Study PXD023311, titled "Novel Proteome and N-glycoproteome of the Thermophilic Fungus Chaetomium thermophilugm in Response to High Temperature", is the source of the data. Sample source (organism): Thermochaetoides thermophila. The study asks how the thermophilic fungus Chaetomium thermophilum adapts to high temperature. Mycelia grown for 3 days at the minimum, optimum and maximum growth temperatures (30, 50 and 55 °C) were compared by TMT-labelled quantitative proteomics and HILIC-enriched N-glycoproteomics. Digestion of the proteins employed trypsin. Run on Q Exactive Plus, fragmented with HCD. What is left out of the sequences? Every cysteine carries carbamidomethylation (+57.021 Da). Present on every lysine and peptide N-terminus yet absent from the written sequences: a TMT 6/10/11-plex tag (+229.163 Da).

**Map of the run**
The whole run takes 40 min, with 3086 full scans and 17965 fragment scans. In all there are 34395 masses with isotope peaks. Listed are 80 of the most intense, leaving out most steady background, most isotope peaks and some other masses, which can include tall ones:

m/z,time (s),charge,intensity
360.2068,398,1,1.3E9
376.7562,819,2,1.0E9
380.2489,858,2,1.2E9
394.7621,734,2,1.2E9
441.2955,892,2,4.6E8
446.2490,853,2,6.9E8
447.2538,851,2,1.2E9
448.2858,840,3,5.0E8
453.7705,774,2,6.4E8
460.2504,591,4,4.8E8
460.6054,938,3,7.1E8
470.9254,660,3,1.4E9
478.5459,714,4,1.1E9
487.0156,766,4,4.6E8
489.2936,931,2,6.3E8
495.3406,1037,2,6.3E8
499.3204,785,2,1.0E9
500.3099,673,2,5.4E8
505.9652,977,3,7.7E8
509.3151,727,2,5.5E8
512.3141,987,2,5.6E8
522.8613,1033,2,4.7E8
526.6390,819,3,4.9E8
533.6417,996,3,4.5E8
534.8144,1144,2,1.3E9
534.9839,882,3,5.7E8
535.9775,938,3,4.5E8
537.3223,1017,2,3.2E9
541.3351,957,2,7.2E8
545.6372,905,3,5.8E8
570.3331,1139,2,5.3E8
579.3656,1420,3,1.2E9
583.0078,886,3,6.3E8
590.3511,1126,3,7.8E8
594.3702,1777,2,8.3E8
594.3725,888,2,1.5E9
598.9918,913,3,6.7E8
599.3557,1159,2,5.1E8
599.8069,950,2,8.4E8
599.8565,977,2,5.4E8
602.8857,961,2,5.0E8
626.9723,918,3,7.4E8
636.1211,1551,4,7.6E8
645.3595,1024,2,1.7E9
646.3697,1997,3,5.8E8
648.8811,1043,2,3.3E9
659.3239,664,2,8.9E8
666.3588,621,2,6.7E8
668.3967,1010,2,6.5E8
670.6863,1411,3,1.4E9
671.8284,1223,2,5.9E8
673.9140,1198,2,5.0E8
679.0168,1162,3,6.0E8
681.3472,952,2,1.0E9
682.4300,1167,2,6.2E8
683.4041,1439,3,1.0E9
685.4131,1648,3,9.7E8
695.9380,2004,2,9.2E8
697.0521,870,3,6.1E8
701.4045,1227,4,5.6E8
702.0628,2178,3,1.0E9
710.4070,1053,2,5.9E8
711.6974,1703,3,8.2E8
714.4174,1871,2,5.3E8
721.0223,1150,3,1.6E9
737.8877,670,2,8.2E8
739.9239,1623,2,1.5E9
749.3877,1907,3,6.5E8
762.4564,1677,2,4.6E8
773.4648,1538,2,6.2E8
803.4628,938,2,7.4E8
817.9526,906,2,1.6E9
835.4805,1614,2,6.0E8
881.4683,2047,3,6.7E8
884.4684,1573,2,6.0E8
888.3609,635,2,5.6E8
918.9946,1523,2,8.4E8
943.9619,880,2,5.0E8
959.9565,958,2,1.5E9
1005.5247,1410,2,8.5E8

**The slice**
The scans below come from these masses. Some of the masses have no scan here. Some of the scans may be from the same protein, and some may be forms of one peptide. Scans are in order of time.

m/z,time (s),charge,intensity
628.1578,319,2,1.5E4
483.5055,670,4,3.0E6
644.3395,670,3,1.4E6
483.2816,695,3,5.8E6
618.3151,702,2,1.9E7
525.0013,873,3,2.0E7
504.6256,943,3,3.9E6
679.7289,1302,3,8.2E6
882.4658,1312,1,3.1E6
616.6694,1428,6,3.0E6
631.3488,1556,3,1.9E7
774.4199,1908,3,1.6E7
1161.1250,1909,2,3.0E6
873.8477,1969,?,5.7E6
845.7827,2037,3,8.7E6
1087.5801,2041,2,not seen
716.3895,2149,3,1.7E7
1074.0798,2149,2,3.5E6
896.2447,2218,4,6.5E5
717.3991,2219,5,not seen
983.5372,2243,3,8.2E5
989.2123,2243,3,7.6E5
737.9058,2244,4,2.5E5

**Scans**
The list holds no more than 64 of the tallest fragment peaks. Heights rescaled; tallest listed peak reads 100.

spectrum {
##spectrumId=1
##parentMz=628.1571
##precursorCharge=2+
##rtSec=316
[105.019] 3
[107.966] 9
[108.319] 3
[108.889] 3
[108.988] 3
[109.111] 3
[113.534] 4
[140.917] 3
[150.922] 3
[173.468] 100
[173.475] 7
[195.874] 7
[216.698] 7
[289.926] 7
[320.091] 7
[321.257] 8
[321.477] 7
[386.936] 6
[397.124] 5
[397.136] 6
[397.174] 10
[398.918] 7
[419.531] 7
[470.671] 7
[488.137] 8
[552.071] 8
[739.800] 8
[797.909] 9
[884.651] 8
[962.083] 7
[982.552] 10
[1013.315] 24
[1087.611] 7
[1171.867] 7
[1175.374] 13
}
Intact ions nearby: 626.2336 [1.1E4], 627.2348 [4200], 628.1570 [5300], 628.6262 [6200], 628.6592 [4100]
Proposed peptide: unidentified

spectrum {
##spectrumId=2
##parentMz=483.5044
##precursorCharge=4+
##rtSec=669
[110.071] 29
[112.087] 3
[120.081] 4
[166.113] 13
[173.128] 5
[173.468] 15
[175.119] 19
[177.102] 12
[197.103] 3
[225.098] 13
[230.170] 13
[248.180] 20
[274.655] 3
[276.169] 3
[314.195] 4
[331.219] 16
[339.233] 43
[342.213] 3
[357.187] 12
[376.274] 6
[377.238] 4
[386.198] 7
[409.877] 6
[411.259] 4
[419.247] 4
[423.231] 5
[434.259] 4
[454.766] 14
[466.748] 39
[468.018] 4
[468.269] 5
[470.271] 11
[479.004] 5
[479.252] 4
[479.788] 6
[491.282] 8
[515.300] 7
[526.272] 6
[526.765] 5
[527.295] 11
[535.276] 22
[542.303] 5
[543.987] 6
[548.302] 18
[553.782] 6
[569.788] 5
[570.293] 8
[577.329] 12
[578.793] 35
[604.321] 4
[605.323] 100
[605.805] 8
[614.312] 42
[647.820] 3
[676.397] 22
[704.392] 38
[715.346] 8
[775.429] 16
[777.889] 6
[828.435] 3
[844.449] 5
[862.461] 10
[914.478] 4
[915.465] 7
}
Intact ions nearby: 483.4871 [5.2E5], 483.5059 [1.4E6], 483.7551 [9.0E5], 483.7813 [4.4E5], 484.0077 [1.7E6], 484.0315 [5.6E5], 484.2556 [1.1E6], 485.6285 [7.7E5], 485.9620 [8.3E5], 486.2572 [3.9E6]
Proposed peptide: FGGGGVASHSITNADRR
Est. probability: 0.99
Protein: Splicing factor 3a subunit 2-like protein (CTHT_0034960, G0S6H7, Chaetomium thermophilum)
What each peak is:
175.119: y1
331.219: y2
166.113: y2 2+
423.231: y7 2+
466.748: y8 2+
535.276: y9 2+
357.187: y9 3+
578.793: y10 2+
386.198: y10 3+
614.312: y11 2+
409.877: y11 3+
777.889: y16 2+
377.238: b1
434.259: b2
491.282: b3
548.302: b4
605.323: b5
704.392: b6
775.429: b7
862.461: b8
314.195: y2-NH3
715.346: y6-NH3
828.435: y7-NH3
914.478: y8-H2O
915.465: y8-NH3
526.272: y9-H2O 2+
526.765: y9-NH3 2+
569.788: y10-H2O 2+
844.449: b8-H2O
577.329: a5
676.397: a6
479.004: precursor-H2O 4+
479.252: precursor-NH3 4+
197.103: int(SH-CO)
225.098: int(SH)
110.071: imm H
112.087: imm R-NH3
120.081: imm F
230.170: tag ion

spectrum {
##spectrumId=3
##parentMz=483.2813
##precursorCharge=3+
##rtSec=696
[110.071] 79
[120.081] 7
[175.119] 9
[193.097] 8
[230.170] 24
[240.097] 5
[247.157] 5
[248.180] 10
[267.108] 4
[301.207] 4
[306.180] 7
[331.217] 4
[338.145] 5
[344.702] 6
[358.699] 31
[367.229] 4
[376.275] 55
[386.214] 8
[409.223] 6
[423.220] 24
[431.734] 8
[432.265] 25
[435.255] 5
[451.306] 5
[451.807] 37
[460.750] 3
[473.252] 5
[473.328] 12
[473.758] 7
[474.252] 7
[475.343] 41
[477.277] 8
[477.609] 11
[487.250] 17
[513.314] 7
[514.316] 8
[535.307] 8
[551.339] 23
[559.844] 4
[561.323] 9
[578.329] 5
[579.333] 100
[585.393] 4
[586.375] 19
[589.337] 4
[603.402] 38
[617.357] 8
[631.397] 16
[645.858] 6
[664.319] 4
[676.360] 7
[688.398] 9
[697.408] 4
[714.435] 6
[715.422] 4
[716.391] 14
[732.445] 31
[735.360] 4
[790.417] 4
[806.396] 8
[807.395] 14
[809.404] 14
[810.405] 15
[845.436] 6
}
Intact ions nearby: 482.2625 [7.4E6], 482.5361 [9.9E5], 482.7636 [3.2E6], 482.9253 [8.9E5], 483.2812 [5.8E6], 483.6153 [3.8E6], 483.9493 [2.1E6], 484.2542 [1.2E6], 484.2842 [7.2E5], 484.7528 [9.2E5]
Proposed peptide: TTFHEQVK
Est. probability: 0.99
Protein: Putative ADP-ribosylation factor (CTHT_0027500, G0S756, Chaetomium thermophilum)
What each peak is:
376.275: y1
475.343: y2
603.402: y3
732.445: y4
435.255: y5 2+
331.217: b1
432.265: b2
579.333: b3
716.391: b4
358.699: b4 2+
845.436: b5
423.220: b5 2+
487.250: b6 2+
585.393: y3-H2O
586.375: y3-NH3
714.435: y4-H2O
715.422: y4-NH3
561.323: b3-H2O
551.339: a3
688.398: a4
477.277: precursor-H2O 3+
477.609: precursor-NH3 3+
267.108: int(HE)
110.071: imm H
120.081: imm F
230.170: tag ion

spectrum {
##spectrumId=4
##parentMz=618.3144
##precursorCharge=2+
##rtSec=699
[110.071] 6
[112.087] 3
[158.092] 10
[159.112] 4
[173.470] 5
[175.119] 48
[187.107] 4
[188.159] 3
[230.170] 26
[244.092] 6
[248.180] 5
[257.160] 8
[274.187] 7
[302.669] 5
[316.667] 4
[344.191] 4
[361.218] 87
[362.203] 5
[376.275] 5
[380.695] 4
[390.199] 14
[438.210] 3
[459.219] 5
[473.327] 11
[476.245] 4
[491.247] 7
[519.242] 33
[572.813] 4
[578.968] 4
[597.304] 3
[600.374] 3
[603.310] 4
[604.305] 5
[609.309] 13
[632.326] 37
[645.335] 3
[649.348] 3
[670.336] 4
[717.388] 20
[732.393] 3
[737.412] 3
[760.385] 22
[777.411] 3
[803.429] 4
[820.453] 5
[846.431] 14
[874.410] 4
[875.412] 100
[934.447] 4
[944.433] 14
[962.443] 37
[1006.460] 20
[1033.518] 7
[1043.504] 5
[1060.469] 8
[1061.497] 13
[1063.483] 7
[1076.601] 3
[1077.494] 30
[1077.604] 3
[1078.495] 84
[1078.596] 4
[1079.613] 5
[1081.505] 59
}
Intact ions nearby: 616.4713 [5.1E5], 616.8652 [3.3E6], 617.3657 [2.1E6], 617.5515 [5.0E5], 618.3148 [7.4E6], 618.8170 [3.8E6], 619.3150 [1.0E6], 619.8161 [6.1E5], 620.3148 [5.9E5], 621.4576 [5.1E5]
Proposed peptide: CEIQDSVR
Est. probability: 0.99
Protein: ribose-phosphate diphosphokinase (CTHT_0004740, G0RXY6, Chaetomium thermophilum)
What each peak is:
175.119: y1
274.187: y2
361.218: y3
476.245: y4
604.305: y5
717.388: y6
846.431: y7
390.199: b1
519.242: b2
632.326: b3
760.385: b4
875.412: b5
962.443: b6
158.092: y1-NH3
257.160: y2-NH3
344.191: y3-NH3
459.219: y4-NH3
944.433: b6-H2O
1043.504: b7-H2O
362.203: a1
491.247: a2
732.393: a4
934.447: a6
609.309: precursor-H2O 2+
159.112: int(SV-CO)
187.107: int(SV)
244.092: int(QD)
112.087: imm R-NH3
230.170: tag ion

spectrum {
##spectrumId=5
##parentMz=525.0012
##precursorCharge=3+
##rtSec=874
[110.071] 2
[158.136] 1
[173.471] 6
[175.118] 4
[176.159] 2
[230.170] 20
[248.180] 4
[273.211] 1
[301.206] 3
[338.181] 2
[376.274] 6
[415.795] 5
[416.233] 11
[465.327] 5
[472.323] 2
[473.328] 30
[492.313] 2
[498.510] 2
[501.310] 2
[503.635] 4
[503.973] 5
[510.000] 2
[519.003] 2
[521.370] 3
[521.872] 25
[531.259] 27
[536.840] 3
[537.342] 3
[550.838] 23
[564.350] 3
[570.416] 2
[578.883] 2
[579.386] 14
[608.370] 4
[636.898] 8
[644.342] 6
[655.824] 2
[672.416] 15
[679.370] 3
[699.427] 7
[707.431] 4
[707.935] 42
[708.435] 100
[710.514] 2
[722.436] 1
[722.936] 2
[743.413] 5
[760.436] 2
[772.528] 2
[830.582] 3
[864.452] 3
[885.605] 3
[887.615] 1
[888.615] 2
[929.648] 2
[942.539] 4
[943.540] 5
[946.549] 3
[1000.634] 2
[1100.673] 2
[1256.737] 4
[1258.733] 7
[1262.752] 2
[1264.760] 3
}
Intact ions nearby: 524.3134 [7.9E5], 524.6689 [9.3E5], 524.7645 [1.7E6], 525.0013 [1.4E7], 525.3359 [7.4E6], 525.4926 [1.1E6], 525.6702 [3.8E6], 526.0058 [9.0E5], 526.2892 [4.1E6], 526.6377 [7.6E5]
Proposed peptide: ADDIVKPK
Est. probability: 0.99
Protein: Multiprotein-bridging factor 1 (CTHT_0051400, G0SDD5, Chaetomium thermophilum)
What each peak is:
376.274: y1
473.328: y2
830.582: y3
415.795: y3 2+
929.648: y4
465.327: y4 2+
521.872: y5 2+
579.386: y6 2+
636.898: y7 2+
301.206: b1
416.233: b2
531.259: b3
644.342: b4
743.413: b5
1100.673: b6
550.838: b6 2+
273.211: a1
519.003: precursor-H2O 3+
570.416: int(IVK)
230.170: tag ion

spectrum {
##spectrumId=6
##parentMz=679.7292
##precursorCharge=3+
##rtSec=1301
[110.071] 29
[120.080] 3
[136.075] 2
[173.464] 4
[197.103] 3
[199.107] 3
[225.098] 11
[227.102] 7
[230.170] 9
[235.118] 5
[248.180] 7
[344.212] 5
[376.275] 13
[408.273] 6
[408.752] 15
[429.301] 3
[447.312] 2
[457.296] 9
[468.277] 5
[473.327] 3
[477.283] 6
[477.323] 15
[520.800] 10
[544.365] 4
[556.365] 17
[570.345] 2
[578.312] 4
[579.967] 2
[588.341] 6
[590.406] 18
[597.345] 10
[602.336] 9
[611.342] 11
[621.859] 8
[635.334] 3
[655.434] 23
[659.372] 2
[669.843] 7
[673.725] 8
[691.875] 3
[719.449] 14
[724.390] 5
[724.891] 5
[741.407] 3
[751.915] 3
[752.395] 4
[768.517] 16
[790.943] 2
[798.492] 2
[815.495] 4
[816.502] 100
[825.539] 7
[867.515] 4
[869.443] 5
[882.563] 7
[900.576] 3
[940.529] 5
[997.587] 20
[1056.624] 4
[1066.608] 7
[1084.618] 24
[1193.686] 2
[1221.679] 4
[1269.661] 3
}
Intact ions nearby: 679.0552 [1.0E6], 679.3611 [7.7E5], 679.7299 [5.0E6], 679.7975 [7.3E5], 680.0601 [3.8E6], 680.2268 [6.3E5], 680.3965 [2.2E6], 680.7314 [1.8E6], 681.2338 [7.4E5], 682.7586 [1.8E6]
Proposed peptide: NIVVLGGN(deam)SHPELTK
Est. probability: 0.99
Protein: ribose-phosphate diphosphokinase (CTHT_0004740, G0RXY6, Chaetomium thermophilum)
What each peak is:
376.275: y1
477.323: y2
590.406: y3
719.449: y4
816.502: y5
408.752: y5 2+
477.283: y6 2+
520.800: y7 2+
578.312: y8 2+
1269.661: y10
635.334: y10 2+
691.875: y11 2+
741.407: y12 2+
790.943: y13 2+
344.212: b1
457.296: b2
556.365: b3
655.434: b4
768.517: b5
825.539: b6
882.563: b7
997.587: b8
1084.618: b9
1221.679: b10
611.342: b10 2+
724.390: b12 2+
798.492: y5-H2O
468.277: y6-H2O 2+
1066.608: b9-H2O
602.336: b10-H2O 2+
429.301: a2
1056.624: a9
1193.686: a10
673.725: precursor-H2O 3+
197.103: int(SH-CO)
199.107: int(PE-CO)
225.098: int(SH)
227.102: int(PE)
235.118: int(HP)
110.071: imm H
230.170: tag ion
724.891: b12 2+ 13C

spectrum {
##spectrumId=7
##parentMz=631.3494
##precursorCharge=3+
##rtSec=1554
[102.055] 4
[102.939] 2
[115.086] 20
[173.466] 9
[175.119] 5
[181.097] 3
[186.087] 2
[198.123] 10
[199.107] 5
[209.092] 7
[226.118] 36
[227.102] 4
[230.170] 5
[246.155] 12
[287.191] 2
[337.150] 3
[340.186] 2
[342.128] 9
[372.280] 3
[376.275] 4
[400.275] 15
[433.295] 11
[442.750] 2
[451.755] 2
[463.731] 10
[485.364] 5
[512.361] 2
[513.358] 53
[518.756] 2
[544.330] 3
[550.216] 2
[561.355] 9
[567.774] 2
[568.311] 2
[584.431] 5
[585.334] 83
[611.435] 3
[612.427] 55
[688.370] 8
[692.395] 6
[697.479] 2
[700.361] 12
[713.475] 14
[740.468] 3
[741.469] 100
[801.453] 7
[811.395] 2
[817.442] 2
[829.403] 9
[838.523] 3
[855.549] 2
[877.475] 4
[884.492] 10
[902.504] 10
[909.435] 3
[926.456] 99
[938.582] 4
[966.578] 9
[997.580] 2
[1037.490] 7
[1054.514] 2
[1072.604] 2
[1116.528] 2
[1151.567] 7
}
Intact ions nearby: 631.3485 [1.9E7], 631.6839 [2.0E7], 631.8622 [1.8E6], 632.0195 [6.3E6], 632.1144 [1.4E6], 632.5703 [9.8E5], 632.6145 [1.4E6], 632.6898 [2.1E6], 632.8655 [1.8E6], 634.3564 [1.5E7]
Proposed peptide: GLLVEPQPEDPLEAR
Est. probability: 0.99
Protein: Histone transcription regulator 3 homolog (CTHT_0035880, G0S723, Chaetomium thermophilum)
What each peak is:
175.119: y1
246.155: y2
585.334: y5
700.361: y6
829.403: y7
926.456: y8
463.731: y8 2+
1054.514: y9
1151.567: y10
287.191: b1
400.275: b2
513.358: b3
612.427: b4
741.469: b5
838.523: b6
966.578: b7
568.311: y5-NH3
811.395: y7-H2O
909.435: y8-NH3
1037.490: y9-NH3
518.756: y9-H2O 2+
567.774: y10-NH3 2+
372.280: a2
485.364: a3
584.431: a4
713.475: a5
938.582: a7
198.123: int(PQ-CO)
199.107: int(EP-CO)
209.092: int(EP-H2O)
226.118: int(PQ)
227.102: int(EP)
340.186: int(PLE)
342.128: int(PED)
102.055: imm E
230.170: tag ion

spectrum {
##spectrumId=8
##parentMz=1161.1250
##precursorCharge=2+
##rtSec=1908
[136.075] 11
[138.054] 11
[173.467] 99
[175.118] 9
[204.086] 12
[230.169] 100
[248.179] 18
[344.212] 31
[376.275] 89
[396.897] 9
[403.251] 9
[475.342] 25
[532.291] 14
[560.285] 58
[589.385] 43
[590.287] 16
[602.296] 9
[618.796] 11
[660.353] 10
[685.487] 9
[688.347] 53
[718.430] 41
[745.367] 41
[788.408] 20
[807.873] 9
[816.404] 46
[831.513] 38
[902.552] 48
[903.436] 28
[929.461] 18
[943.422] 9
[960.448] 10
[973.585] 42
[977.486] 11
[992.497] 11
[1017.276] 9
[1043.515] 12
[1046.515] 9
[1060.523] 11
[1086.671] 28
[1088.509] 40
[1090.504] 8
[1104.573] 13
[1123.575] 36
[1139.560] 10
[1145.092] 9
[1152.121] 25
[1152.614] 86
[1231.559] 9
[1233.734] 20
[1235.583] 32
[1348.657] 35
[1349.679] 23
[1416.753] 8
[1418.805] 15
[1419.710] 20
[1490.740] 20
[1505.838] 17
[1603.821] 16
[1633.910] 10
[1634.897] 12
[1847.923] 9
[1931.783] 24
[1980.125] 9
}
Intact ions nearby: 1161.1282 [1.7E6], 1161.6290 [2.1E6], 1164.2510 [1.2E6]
Proposed peptide: NSEQGASGQFLAALENVK
Est. probability: 0.99
Protein: chitin synthase (CTHT_0030070, G0S3N9, Chaetomium thermophilum)
What each peak is:
376.275: y1
475.342: y2
589.385: y3
718.430: y4
831.513: y5
902.552: y6
973.585: y7
1086.671: y8
1233.734: y9
1418.805: y11
1505.838: y12
1633.910: y14
344.212: b1
560.285: b3
688.347: b4
745.367: b5
816.404: b6
903.436: b7
960.448: b8
1088.509: b9
1235.583: b10
1348.657: b11
1419.710: b12
1490.740: b13
1603.821: b14
943.422: b8-NH3
403.251: a2
532.291: a3
660.353: a4
788.408: a6
1060.523: a9
1152.121: precursor-H2O 2+
1152.614: precursor-NH3 2+
230.169: tag ion

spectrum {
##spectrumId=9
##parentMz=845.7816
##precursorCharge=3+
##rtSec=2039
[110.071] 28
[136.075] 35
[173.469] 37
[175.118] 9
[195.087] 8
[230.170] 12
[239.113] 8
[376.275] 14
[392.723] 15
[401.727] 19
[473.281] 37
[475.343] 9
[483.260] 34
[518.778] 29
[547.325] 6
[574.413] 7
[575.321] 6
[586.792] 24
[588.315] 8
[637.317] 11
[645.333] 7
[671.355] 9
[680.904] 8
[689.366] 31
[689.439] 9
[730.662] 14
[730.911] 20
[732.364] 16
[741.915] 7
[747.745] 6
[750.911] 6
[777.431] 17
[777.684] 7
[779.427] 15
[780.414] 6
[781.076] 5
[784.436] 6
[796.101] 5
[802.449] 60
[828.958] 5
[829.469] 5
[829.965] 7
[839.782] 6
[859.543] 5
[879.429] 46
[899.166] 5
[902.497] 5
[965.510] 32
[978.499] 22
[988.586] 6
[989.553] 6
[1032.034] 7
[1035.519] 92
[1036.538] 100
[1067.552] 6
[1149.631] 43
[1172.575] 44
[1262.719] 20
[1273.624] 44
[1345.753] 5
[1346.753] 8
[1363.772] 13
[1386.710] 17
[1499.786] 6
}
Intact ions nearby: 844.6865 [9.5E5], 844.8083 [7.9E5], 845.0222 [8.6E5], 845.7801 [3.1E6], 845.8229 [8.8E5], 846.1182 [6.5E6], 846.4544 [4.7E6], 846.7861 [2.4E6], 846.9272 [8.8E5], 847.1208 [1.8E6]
Proposed peptide: EGATTIYALITHGVFSGDAINR
Est. probability: 0.99
Protein: ribose-phosphate diphosphokinase (CTHT_0004740, G0RXY6, Chaetomium thermophilum)
What each peak is:
175.118: y1
473.281: y4
645.333: y6
732.364: y7
879.429: y8
978.499: y9
1035.519: y10
1172.575: y11
586.792: y11 2+
1273.624: y12
637.317: y12 2+
1386.710: y13
1499.786: y14
588.315: b4
689.366: b5
802.449: b6
965.510: b7
1036.538: b8
1149.631: b9
1262.719: b10
1363.772: b11
750.911: b12 2+
779.427: b13 2+
828.958: b14 2+
902.497: b15 2+
1032.034: b18 2+
1067.552: b19 2+
671.355: b5-H2O
784.436: b6-H2O
1345.753: b11-H2O
741.915: b12-H2O 2+
839.782: precursor-H2O 3+
195.087: int(HG)
239.113: int(TH)
110.071: imm H
136.075: imm Y
230.170: tag ion
1346.753: b11-H2O 13C

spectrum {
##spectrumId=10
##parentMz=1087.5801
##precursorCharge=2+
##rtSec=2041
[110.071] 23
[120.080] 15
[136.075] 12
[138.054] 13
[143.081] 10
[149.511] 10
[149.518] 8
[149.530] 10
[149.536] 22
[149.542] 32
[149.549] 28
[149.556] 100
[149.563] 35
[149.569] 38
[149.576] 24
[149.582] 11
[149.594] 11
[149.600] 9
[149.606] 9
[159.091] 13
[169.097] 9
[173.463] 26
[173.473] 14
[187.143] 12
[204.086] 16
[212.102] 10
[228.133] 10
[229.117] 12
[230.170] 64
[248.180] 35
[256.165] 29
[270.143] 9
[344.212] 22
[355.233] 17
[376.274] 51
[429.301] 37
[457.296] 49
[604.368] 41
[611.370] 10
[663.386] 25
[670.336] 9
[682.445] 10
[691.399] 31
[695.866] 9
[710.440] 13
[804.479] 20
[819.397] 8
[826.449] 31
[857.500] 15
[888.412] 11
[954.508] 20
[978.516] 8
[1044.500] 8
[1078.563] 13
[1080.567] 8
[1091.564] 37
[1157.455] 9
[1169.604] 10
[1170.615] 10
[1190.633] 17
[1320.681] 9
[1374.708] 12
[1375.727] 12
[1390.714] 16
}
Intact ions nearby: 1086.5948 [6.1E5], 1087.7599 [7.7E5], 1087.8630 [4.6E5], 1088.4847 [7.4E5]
Proposed peptide: GGIPGVFFSYDISPMK picked at isotope +1
Est. probability: 0.90
Protein: Endoplasmic reticulum-Golgi intermediate compartment protein (CTHT_0054620, G0SBS5, Chaetomium thermophilum)
What each peak is:
376.274: y1
604.368: y3
691.399: y4
804.479: y5
1169.604: y8
344.212: b2
457.296: b3
611.370: b5
710.440: b6
857.500: b7
429.301: a3
682.445: a6
120.080: imm F
136.075: imm Y
230.170: tag ion
1170.615: y8 13C

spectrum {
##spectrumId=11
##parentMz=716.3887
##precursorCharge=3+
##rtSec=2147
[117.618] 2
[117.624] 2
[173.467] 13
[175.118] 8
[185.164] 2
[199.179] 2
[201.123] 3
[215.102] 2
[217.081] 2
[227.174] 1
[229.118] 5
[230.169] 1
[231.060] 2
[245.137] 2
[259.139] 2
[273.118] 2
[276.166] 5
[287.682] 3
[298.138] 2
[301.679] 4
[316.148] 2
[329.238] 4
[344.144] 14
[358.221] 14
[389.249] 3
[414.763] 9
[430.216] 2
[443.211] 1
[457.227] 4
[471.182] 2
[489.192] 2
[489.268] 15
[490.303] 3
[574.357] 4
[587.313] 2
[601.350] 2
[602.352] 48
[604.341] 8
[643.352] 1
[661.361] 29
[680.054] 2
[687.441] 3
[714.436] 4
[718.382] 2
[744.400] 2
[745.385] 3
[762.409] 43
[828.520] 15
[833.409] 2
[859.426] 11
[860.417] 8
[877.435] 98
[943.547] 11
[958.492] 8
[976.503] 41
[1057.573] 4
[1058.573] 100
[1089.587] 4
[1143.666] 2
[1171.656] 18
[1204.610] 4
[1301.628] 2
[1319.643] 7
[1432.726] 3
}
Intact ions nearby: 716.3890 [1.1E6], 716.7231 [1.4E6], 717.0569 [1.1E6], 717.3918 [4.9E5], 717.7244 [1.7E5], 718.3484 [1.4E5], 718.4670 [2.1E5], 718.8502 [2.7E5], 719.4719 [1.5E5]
Proposed peptide: VCILIDDLVDTGNTITR
Est. probability: 0.99
Protein: ribose-phosphate diphosphokinase (CTHT_0004740, G0RXY6, Chaetomium thermophilum)
What each peak is:
175.118: y1
276.166: y2
389.249: y3
604.341: y5
661.361: y6
762.409: y7
877.435: y8
976.503: y9
1089.587: y10
1204.610: y11
1319.643: y12
1432.726: y13
329.238: b1
489.268: b2
602.352: b3
828.520: b5
943.547: b6
1058.573: b7
1171.656: b8
259.139: y2-NH3
587.313: y5-NH3
643.352: y6-H2O
744.400: y7-H2O
745.385: y7-NH3
859.426: y8-H2O
860.417: y8-NH3
430.216: y8-H2O 2+
958.492: y9-H2O
1301.628: y12-H2O
574.357: a3
1143.666: a8
199.179: int(IL-CO)
201.123: int(ID-CO)
215.102: int(VD)
217.081: int(DT)
227.174: int(IL)
229.118: int(ID)
231.060: int(DD)
273.118: int(TGN)
298.138: int(VDT-H2O)
316.148: int(VDT)
344.144: int(IDD)
443.211: int(DDLV)
457.227: int(LIDD)
230.169: tag ion

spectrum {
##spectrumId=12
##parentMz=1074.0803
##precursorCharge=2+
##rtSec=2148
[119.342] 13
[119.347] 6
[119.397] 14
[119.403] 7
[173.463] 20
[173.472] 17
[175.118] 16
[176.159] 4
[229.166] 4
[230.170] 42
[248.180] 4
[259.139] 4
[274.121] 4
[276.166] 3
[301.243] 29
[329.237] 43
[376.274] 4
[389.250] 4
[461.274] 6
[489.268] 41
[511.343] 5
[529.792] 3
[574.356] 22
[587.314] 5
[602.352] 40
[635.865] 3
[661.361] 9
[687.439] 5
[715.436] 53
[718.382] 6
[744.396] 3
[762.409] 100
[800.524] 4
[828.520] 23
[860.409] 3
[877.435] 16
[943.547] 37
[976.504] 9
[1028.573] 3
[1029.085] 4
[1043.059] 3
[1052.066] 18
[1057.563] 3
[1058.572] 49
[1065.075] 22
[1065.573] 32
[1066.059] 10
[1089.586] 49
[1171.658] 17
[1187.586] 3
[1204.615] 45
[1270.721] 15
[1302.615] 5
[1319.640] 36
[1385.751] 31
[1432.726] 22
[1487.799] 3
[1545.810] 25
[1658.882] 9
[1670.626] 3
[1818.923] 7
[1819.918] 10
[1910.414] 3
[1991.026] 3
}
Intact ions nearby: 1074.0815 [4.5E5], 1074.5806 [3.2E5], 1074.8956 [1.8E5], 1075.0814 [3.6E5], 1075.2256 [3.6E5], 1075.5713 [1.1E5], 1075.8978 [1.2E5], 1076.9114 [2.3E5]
Same neutral mass as scan 11, in a different charge state and at about the same time. Shared peaks include that scan's y6, y7, y8, y9, y10, y11, y12 and y13.
Proposed peptide: VCILIDDLVDTGNTITR
Est. probability: 0.99
Protein: ribose-phosphate diphosphokinase (CTHT_0004740, G0RXY6, Chaetomium thermophilum)
What each peak is:
175.118: y1
276.166: y2
389.250: y3
661.361: y6
762.409: y7
877.435: y8
976.504: y9
1089.586: y10
1204.615: y11
1319.640: y12
1432.726: y13
1545.810: y14
1658.882: y15
1818.923: y16
329.237: b1
489.268: b2
602.352: b3
715.436: b4
828.520: b5
943.547: b6
1058.572: b7
1171.658: b8
1270.721: b9
1385.751: b10
259.139: y2-NH3
587.314: y5-NH3
744.396: y7-H2O
860.409: y8-NH3
1187.586: y11-NH3
1302.615: y12-NH3
301.243: a1
461.274: a2
574.356: a3
687.439: a4
800.524: a5
1065.075: precursor-H2O 2+
1065.573: precursor-NH3 2+
274.121: int(CI)
230.170: tag ion
1819.918: y16 13C

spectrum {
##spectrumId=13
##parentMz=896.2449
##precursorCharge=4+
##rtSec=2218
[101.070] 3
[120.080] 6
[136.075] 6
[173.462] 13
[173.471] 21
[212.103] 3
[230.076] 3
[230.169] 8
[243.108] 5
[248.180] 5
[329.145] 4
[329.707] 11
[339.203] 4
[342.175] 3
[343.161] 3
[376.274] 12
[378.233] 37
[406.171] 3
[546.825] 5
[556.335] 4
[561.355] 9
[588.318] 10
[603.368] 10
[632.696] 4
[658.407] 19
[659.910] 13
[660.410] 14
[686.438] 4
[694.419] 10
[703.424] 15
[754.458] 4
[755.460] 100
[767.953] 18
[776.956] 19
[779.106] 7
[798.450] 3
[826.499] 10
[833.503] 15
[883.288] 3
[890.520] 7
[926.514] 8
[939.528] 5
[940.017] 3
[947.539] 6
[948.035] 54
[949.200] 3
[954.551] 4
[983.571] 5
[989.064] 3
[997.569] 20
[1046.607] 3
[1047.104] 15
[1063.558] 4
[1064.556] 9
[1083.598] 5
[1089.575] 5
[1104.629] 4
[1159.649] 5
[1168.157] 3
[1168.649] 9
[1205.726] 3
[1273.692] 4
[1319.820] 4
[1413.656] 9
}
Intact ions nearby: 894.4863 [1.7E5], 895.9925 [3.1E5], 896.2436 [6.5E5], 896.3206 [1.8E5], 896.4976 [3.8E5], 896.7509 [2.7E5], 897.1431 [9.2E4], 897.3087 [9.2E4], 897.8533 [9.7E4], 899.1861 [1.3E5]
Proposed peptide: KQTFELLSFINDVVNQYEQAPPGQK picked at isotope +1
Est. probability: 0.90
Close rivals: KQTFELLSFINDVVN(deam)QYEQAPPGQK, probability 0.05
Protein: Importin N-terminal domain-containing protein (CTHT_0011710, G0S0Y8, Chaetomium thermophilum)
What each peak is, taking the likeliest candidate:
376.274: y1
561.355: y3
658.407: y4
329.707: y4 2+
755.460: y5
378.233: y5 2+
826.499: y6
954.551: y7
1083.598: y8
546.825: b5 2+
1205.726: b6
603.368: b6 2+
659.910: b7 2+
703.424: b8 2+
776.956: b9 2+
833.503: b10 2+
890.520: b11 2+
948.035: b12 2+
997.569: b13 2+
1047.104: b14 2+
1168.157: b16 2+
694.419: b8-H2O 2+
767.953: b9-H2O 2+
939.528: b12-NH3 2+
989.064: b13-NH3 2+
1159.649: b16-NH3 2+
230.076: int(ND)
243.108: int(NQ)
329.145: int(NDV)
342.175: int(VNQ)
343.161: int(IND)
406.171: int(NQY)
101.070: imm Q
120.080: imm F
136.075: imm Y
230.169: tag ion
660.410: b7 2+ 13C
1168.649: b16 2+ 13C

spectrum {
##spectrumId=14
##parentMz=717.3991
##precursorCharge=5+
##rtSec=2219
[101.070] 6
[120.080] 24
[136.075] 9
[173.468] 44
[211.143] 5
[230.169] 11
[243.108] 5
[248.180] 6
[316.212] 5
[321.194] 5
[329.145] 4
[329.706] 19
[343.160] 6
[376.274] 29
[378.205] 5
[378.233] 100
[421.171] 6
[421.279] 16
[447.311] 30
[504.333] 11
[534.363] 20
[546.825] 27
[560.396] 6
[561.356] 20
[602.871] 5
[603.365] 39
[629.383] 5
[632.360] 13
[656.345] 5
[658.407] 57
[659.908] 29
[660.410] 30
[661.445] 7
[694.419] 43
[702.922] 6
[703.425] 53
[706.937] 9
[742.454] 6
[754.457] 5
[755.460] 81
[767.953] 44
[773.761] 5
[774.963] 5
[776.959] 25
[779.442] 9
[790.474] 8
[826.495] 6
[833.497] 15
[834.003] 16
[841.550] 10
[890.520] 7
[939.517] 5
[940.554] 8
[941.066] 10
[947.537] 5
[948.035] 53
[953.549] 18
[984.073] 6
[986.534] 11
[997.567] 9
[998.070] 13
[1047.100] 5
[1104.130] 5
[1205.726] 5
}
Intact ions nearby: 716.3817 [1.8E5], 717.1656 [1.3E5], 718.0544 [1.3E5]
Proposed peptide: KQTFELLSFINDVVNQYEQAPPGQK picked at isotope +2
Est. probability: 0.98
Protein: Importin N-terminal domain-containing protein (CTHT_0011710, G0S0Y8, Chaetomium thermophilum)
What each peak is:
376.274: y1
504.333: y2
561.356: y3
658.407: y4
329.706: y4 2+
755.460: y5
378.233: y5 2+
826.495: y6
546.825: b5 2+
1205.726: b6
603.365: b6 2+
659.908: b7 2+
703.425: b8 2+
776.959: b9 2+
833.497: b10 2+
890.520: b11 2+
948.035: b12 2+
997.567: b13 2+
1047.100: b14 2+
1104.130: b15 2+
321.194: y4-NH3 2+
694.419: b8-H2O 2+
767.953: b9-H2O 2+
939.517: b12-NH3 2+
243.108: int(NQ)
329.145: int(NDV)
343.160: int(IND)
421.171: int(QYE)
101.070: imm Q
120.080: imm F
136.075: imm Y
230.169: tag ion
660.410: b7 2+ 13C
834.003: b10 2+ 13C
998.070: b13 2+ 13C

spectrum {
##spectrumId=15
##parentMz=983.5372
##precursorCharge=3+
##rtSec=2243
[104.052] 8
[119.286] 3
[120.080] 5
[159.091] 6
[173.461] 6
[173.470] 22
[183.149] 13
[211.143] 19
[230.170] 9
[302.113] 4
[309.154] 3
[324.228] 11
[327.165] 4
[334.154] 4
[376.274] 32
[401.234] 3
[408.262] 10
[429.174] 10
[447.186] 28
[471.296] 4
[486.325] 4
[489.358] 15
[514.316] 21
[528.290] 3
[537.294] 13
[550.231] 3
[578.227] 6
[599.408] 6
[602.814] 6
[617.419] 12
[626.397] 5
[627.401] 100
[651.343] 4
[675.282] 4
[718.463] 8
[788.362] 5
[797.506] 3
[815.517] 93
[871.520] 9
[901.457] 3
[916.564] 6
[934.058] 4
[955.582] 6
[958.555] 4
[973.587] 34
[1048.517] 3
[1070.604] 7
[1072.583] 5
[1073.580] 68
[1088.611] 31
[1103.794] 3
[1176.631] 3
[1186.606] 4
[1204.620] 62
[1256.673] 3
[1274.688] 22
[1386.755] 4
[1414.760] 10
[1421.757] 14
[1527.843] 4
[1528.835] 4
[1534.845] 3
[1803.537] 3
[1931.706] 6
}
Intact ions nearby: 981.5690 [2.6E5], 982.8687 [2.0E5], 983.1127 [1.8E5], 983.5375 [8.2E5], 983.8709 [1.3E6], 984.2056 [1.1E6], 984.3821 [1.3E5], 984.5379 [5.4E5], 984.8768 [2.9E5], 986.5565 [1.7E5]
Proposed peptide: GNLLPFSDMPLLFWDGTPTQLK
Est. probability: 0.99
Protein: Uncharacterized protein (CTHT_0033450, G0S5S5, Chaetomium thermophilum)
What each peak is:
376.274: y1
489.358: y2
617.419: y3
718.463: y4
815.517: y5
408.262: y5 2+
916.564: y6
973.587: y7
1088.611: y8
1274.688: y9
1421.757: y10
1534.845: y11
401.234: b2
514.316: b3
627.401: b4
871.520: b6
958.555: b7
1073.580: b8
1204.620: b9
1414.760: b11
1527.843: b12
599.408: y3-H2O
797.506: y5-H2O
955.582: y7-H2O
1070.604: y8-H2O
1256.673: y9-H2O
1186.606: b9-H2O
486.325: a3
1176.631: a9
1386.755: a11
183.149: int(LP-CO)
211.143: int(LP)
302.113: int(WD)
309.154: int(PTQ-H2O)
324.228: int(LLP)
327.165: int(PTQ)
334.154: int(FW)
447.186: int(PFSD)
471.296: int(LLPF)
578.227: int(PFSDM)
675.282: int(PFSDMP)
104.052: imm M
120.080: imm F
159.091: imm W
230.170: tag ion
1528.835: b12 13C

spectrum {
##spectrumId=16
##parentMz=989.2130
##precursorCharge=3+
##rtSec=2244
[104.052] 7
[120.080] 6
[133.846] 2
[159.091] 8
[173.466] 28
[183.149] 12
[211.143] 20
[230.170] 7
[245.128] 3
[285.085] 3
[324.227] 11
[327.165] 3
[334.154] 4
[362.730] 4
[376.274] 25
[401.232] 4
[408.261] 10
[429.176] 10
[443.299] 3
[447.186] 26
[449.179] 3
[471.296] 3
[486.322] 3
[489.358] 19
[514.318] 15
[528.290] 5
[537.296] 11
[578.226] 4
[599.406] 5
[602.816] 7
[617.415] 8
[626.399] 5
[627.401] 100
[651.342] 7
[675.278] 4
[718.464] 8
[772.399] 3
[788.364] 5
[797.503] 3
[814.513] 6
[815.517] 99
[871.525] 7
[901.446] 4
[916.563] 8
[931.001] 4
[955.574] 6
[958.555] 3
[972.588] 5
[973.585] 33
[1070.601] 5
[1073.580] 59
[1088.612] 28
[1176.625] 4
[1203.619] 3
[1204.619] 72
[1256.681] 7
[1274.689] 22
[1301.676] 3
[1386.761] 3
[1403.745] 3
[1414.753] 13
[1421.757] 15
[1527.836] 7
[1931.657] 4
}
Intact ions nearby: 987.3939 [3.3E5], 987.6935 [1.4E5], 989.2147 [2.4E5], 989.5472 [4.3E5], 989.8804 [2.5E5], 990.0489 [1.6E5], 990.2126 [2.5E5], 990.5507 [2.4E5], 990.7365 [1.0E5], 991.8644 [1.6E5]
Proposed peptide: GNLLPFSDMPLLFW(ox)DGTPTQLK picked at isotope +1
Est. probability: 0.85
Protein: Uncharacterized protein (CTHT_0033450, G0S5S5, Chaetomium thermophilum)
What each peak is:
376.274: y1
489.358: y2
617.415: y3
718.464: y4
815.517: y5
408.261: y5 2+
916.563: y6
973.585: y7
1088.612: y8
401.232: b2
514.318: b3
627.401: b4
871.525: b6
958.555: b7
1073.580: b8
1204.619: b9
1301.676: b10
1414.753: b11
1527.836: b12
599.406: y3-H2O
797.503: y5-H2O
955.574: y7-H2O
1070.601: y8-H2O
486.322: a3
1176.625: a9
1386.761: a11
183.149: int(LP-CO)
211.143: int(LP)
245.128: int(PF)
324.227: int(LLP)
327.165: int(PTQ)
447.186: int(PFSD)
471.296: int(LLPF)
578.226: int(PFSDM)
675.278: int(PFSDMP)
104.052: imm M
120.080: imm F
159.091: imm W
230.170: tag ion

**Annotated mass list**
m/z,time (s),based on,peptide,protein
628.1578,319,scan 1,unassigned,-
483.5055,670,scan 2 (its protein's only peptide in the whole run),FGGGGVASHSITNADRR,Splicing factor 3a subunit 2-like protein (G0S6H7) (rests on one peptide)
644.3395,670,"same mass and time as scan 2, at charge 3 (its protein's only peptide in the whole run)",FGGGGVASHSITNADRR,Splicing factor 3a subunit 2-like protein (G0S6H7) (rests on one peptide)
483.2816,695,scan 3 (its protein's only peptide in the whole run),TTFHEQVK,Putative ADP-ribosylation factor (G0S756) (rests on one peptide)
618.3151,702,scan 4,CEIQDSVR,ribose-phosphate diphosphokinase (G0RXY6)
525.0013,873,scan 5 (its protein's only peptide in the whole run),ADDIVKPK,Multiprotein-bridging factor 1 (G0SDD5) (rests on one peptide)
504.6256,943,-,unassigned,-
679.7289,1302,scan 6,NIVVLGGN(deam)SHPELTK,ribose-phosphate diphosphokinase (G0RXY6)
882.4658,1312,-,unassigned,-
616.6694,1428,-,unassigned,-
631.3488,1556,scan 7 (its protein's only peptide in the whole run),GLLVEPQPEDPLEAR,Histone transcription regulator 3 homolog (G0S723) (rests on one peptide)
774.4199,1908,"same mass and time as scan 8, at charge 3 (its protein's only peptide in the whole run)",NSEQGASGQFLAALENVK,chitin synthase (G0S3N9) (rests on one peptide)
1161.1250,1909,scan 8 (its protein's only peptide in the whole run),NSEQGASGQFLAALENVK,chitin synthase (G0S3N9) (rests on one peptide)
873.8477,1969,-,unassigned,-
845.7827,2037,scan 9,EGATTIYALITHGVFSGDAINR,ribose-phosphate diphosphokinase (G0RXY6)
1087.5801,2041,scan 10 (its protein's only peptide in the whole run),GGIPGVFFSYDISPMK picked at isotope +1,Endoplasmic reticulum-Golgi intermediate compartment protein (G0SBS5) (rests on one peptide)
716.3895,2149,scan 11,VCILIDDLVDTGNTITR,ribose-phosphate diphosphokinase (G0RXY6)
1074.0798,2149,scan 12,VCILIDDLVDTGNTITR,ribose-phosphate diphosphokinase (G0RXY6)
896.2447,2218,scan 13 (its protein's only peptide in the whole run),KQTFELLSFINDVVNQYEQAPPGQK picked at isotope +1,Importin N-terminal domain-containing protein (G0S0Y8) (rests on one peptide)
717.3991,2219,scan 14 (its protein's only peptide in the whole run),KQTFELLSFINDVVNQYEQAPPGQK picked at isotope +2,Importin N-terminal domain-containing protein (G0S0Y8) (rests on one peptide)
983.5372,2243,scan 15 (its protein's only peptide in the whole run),GNLLPFSDMPLLFWDGTPTQLK,Uncharacterized protein (G0S5S5) (rests on one peptide)
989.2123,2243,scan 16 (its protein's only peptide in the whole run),GNLLPFSDMPLLFW(ox)DGTPTQLK picked at isotope +1,Uncharacterized protein (G0S5S5) (rests on one peptide)
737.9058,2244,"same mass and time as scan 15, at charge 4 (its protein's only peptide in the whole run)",GNLLPFSDMPLLFWDGTPTQLK,Uncharacterized protein (G0S5S5) (rests on one peptide)

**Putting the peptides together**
- Scans 4, 6, 9, 11 and 12: 4 peptides of ribose-phosphate diphosphokinase (CTHT_0004740, G0RXY6, Chaetomium thermophilum). These scans cover residues 4-18, 43-50, 333-349 and 357-378 of its 435 residues.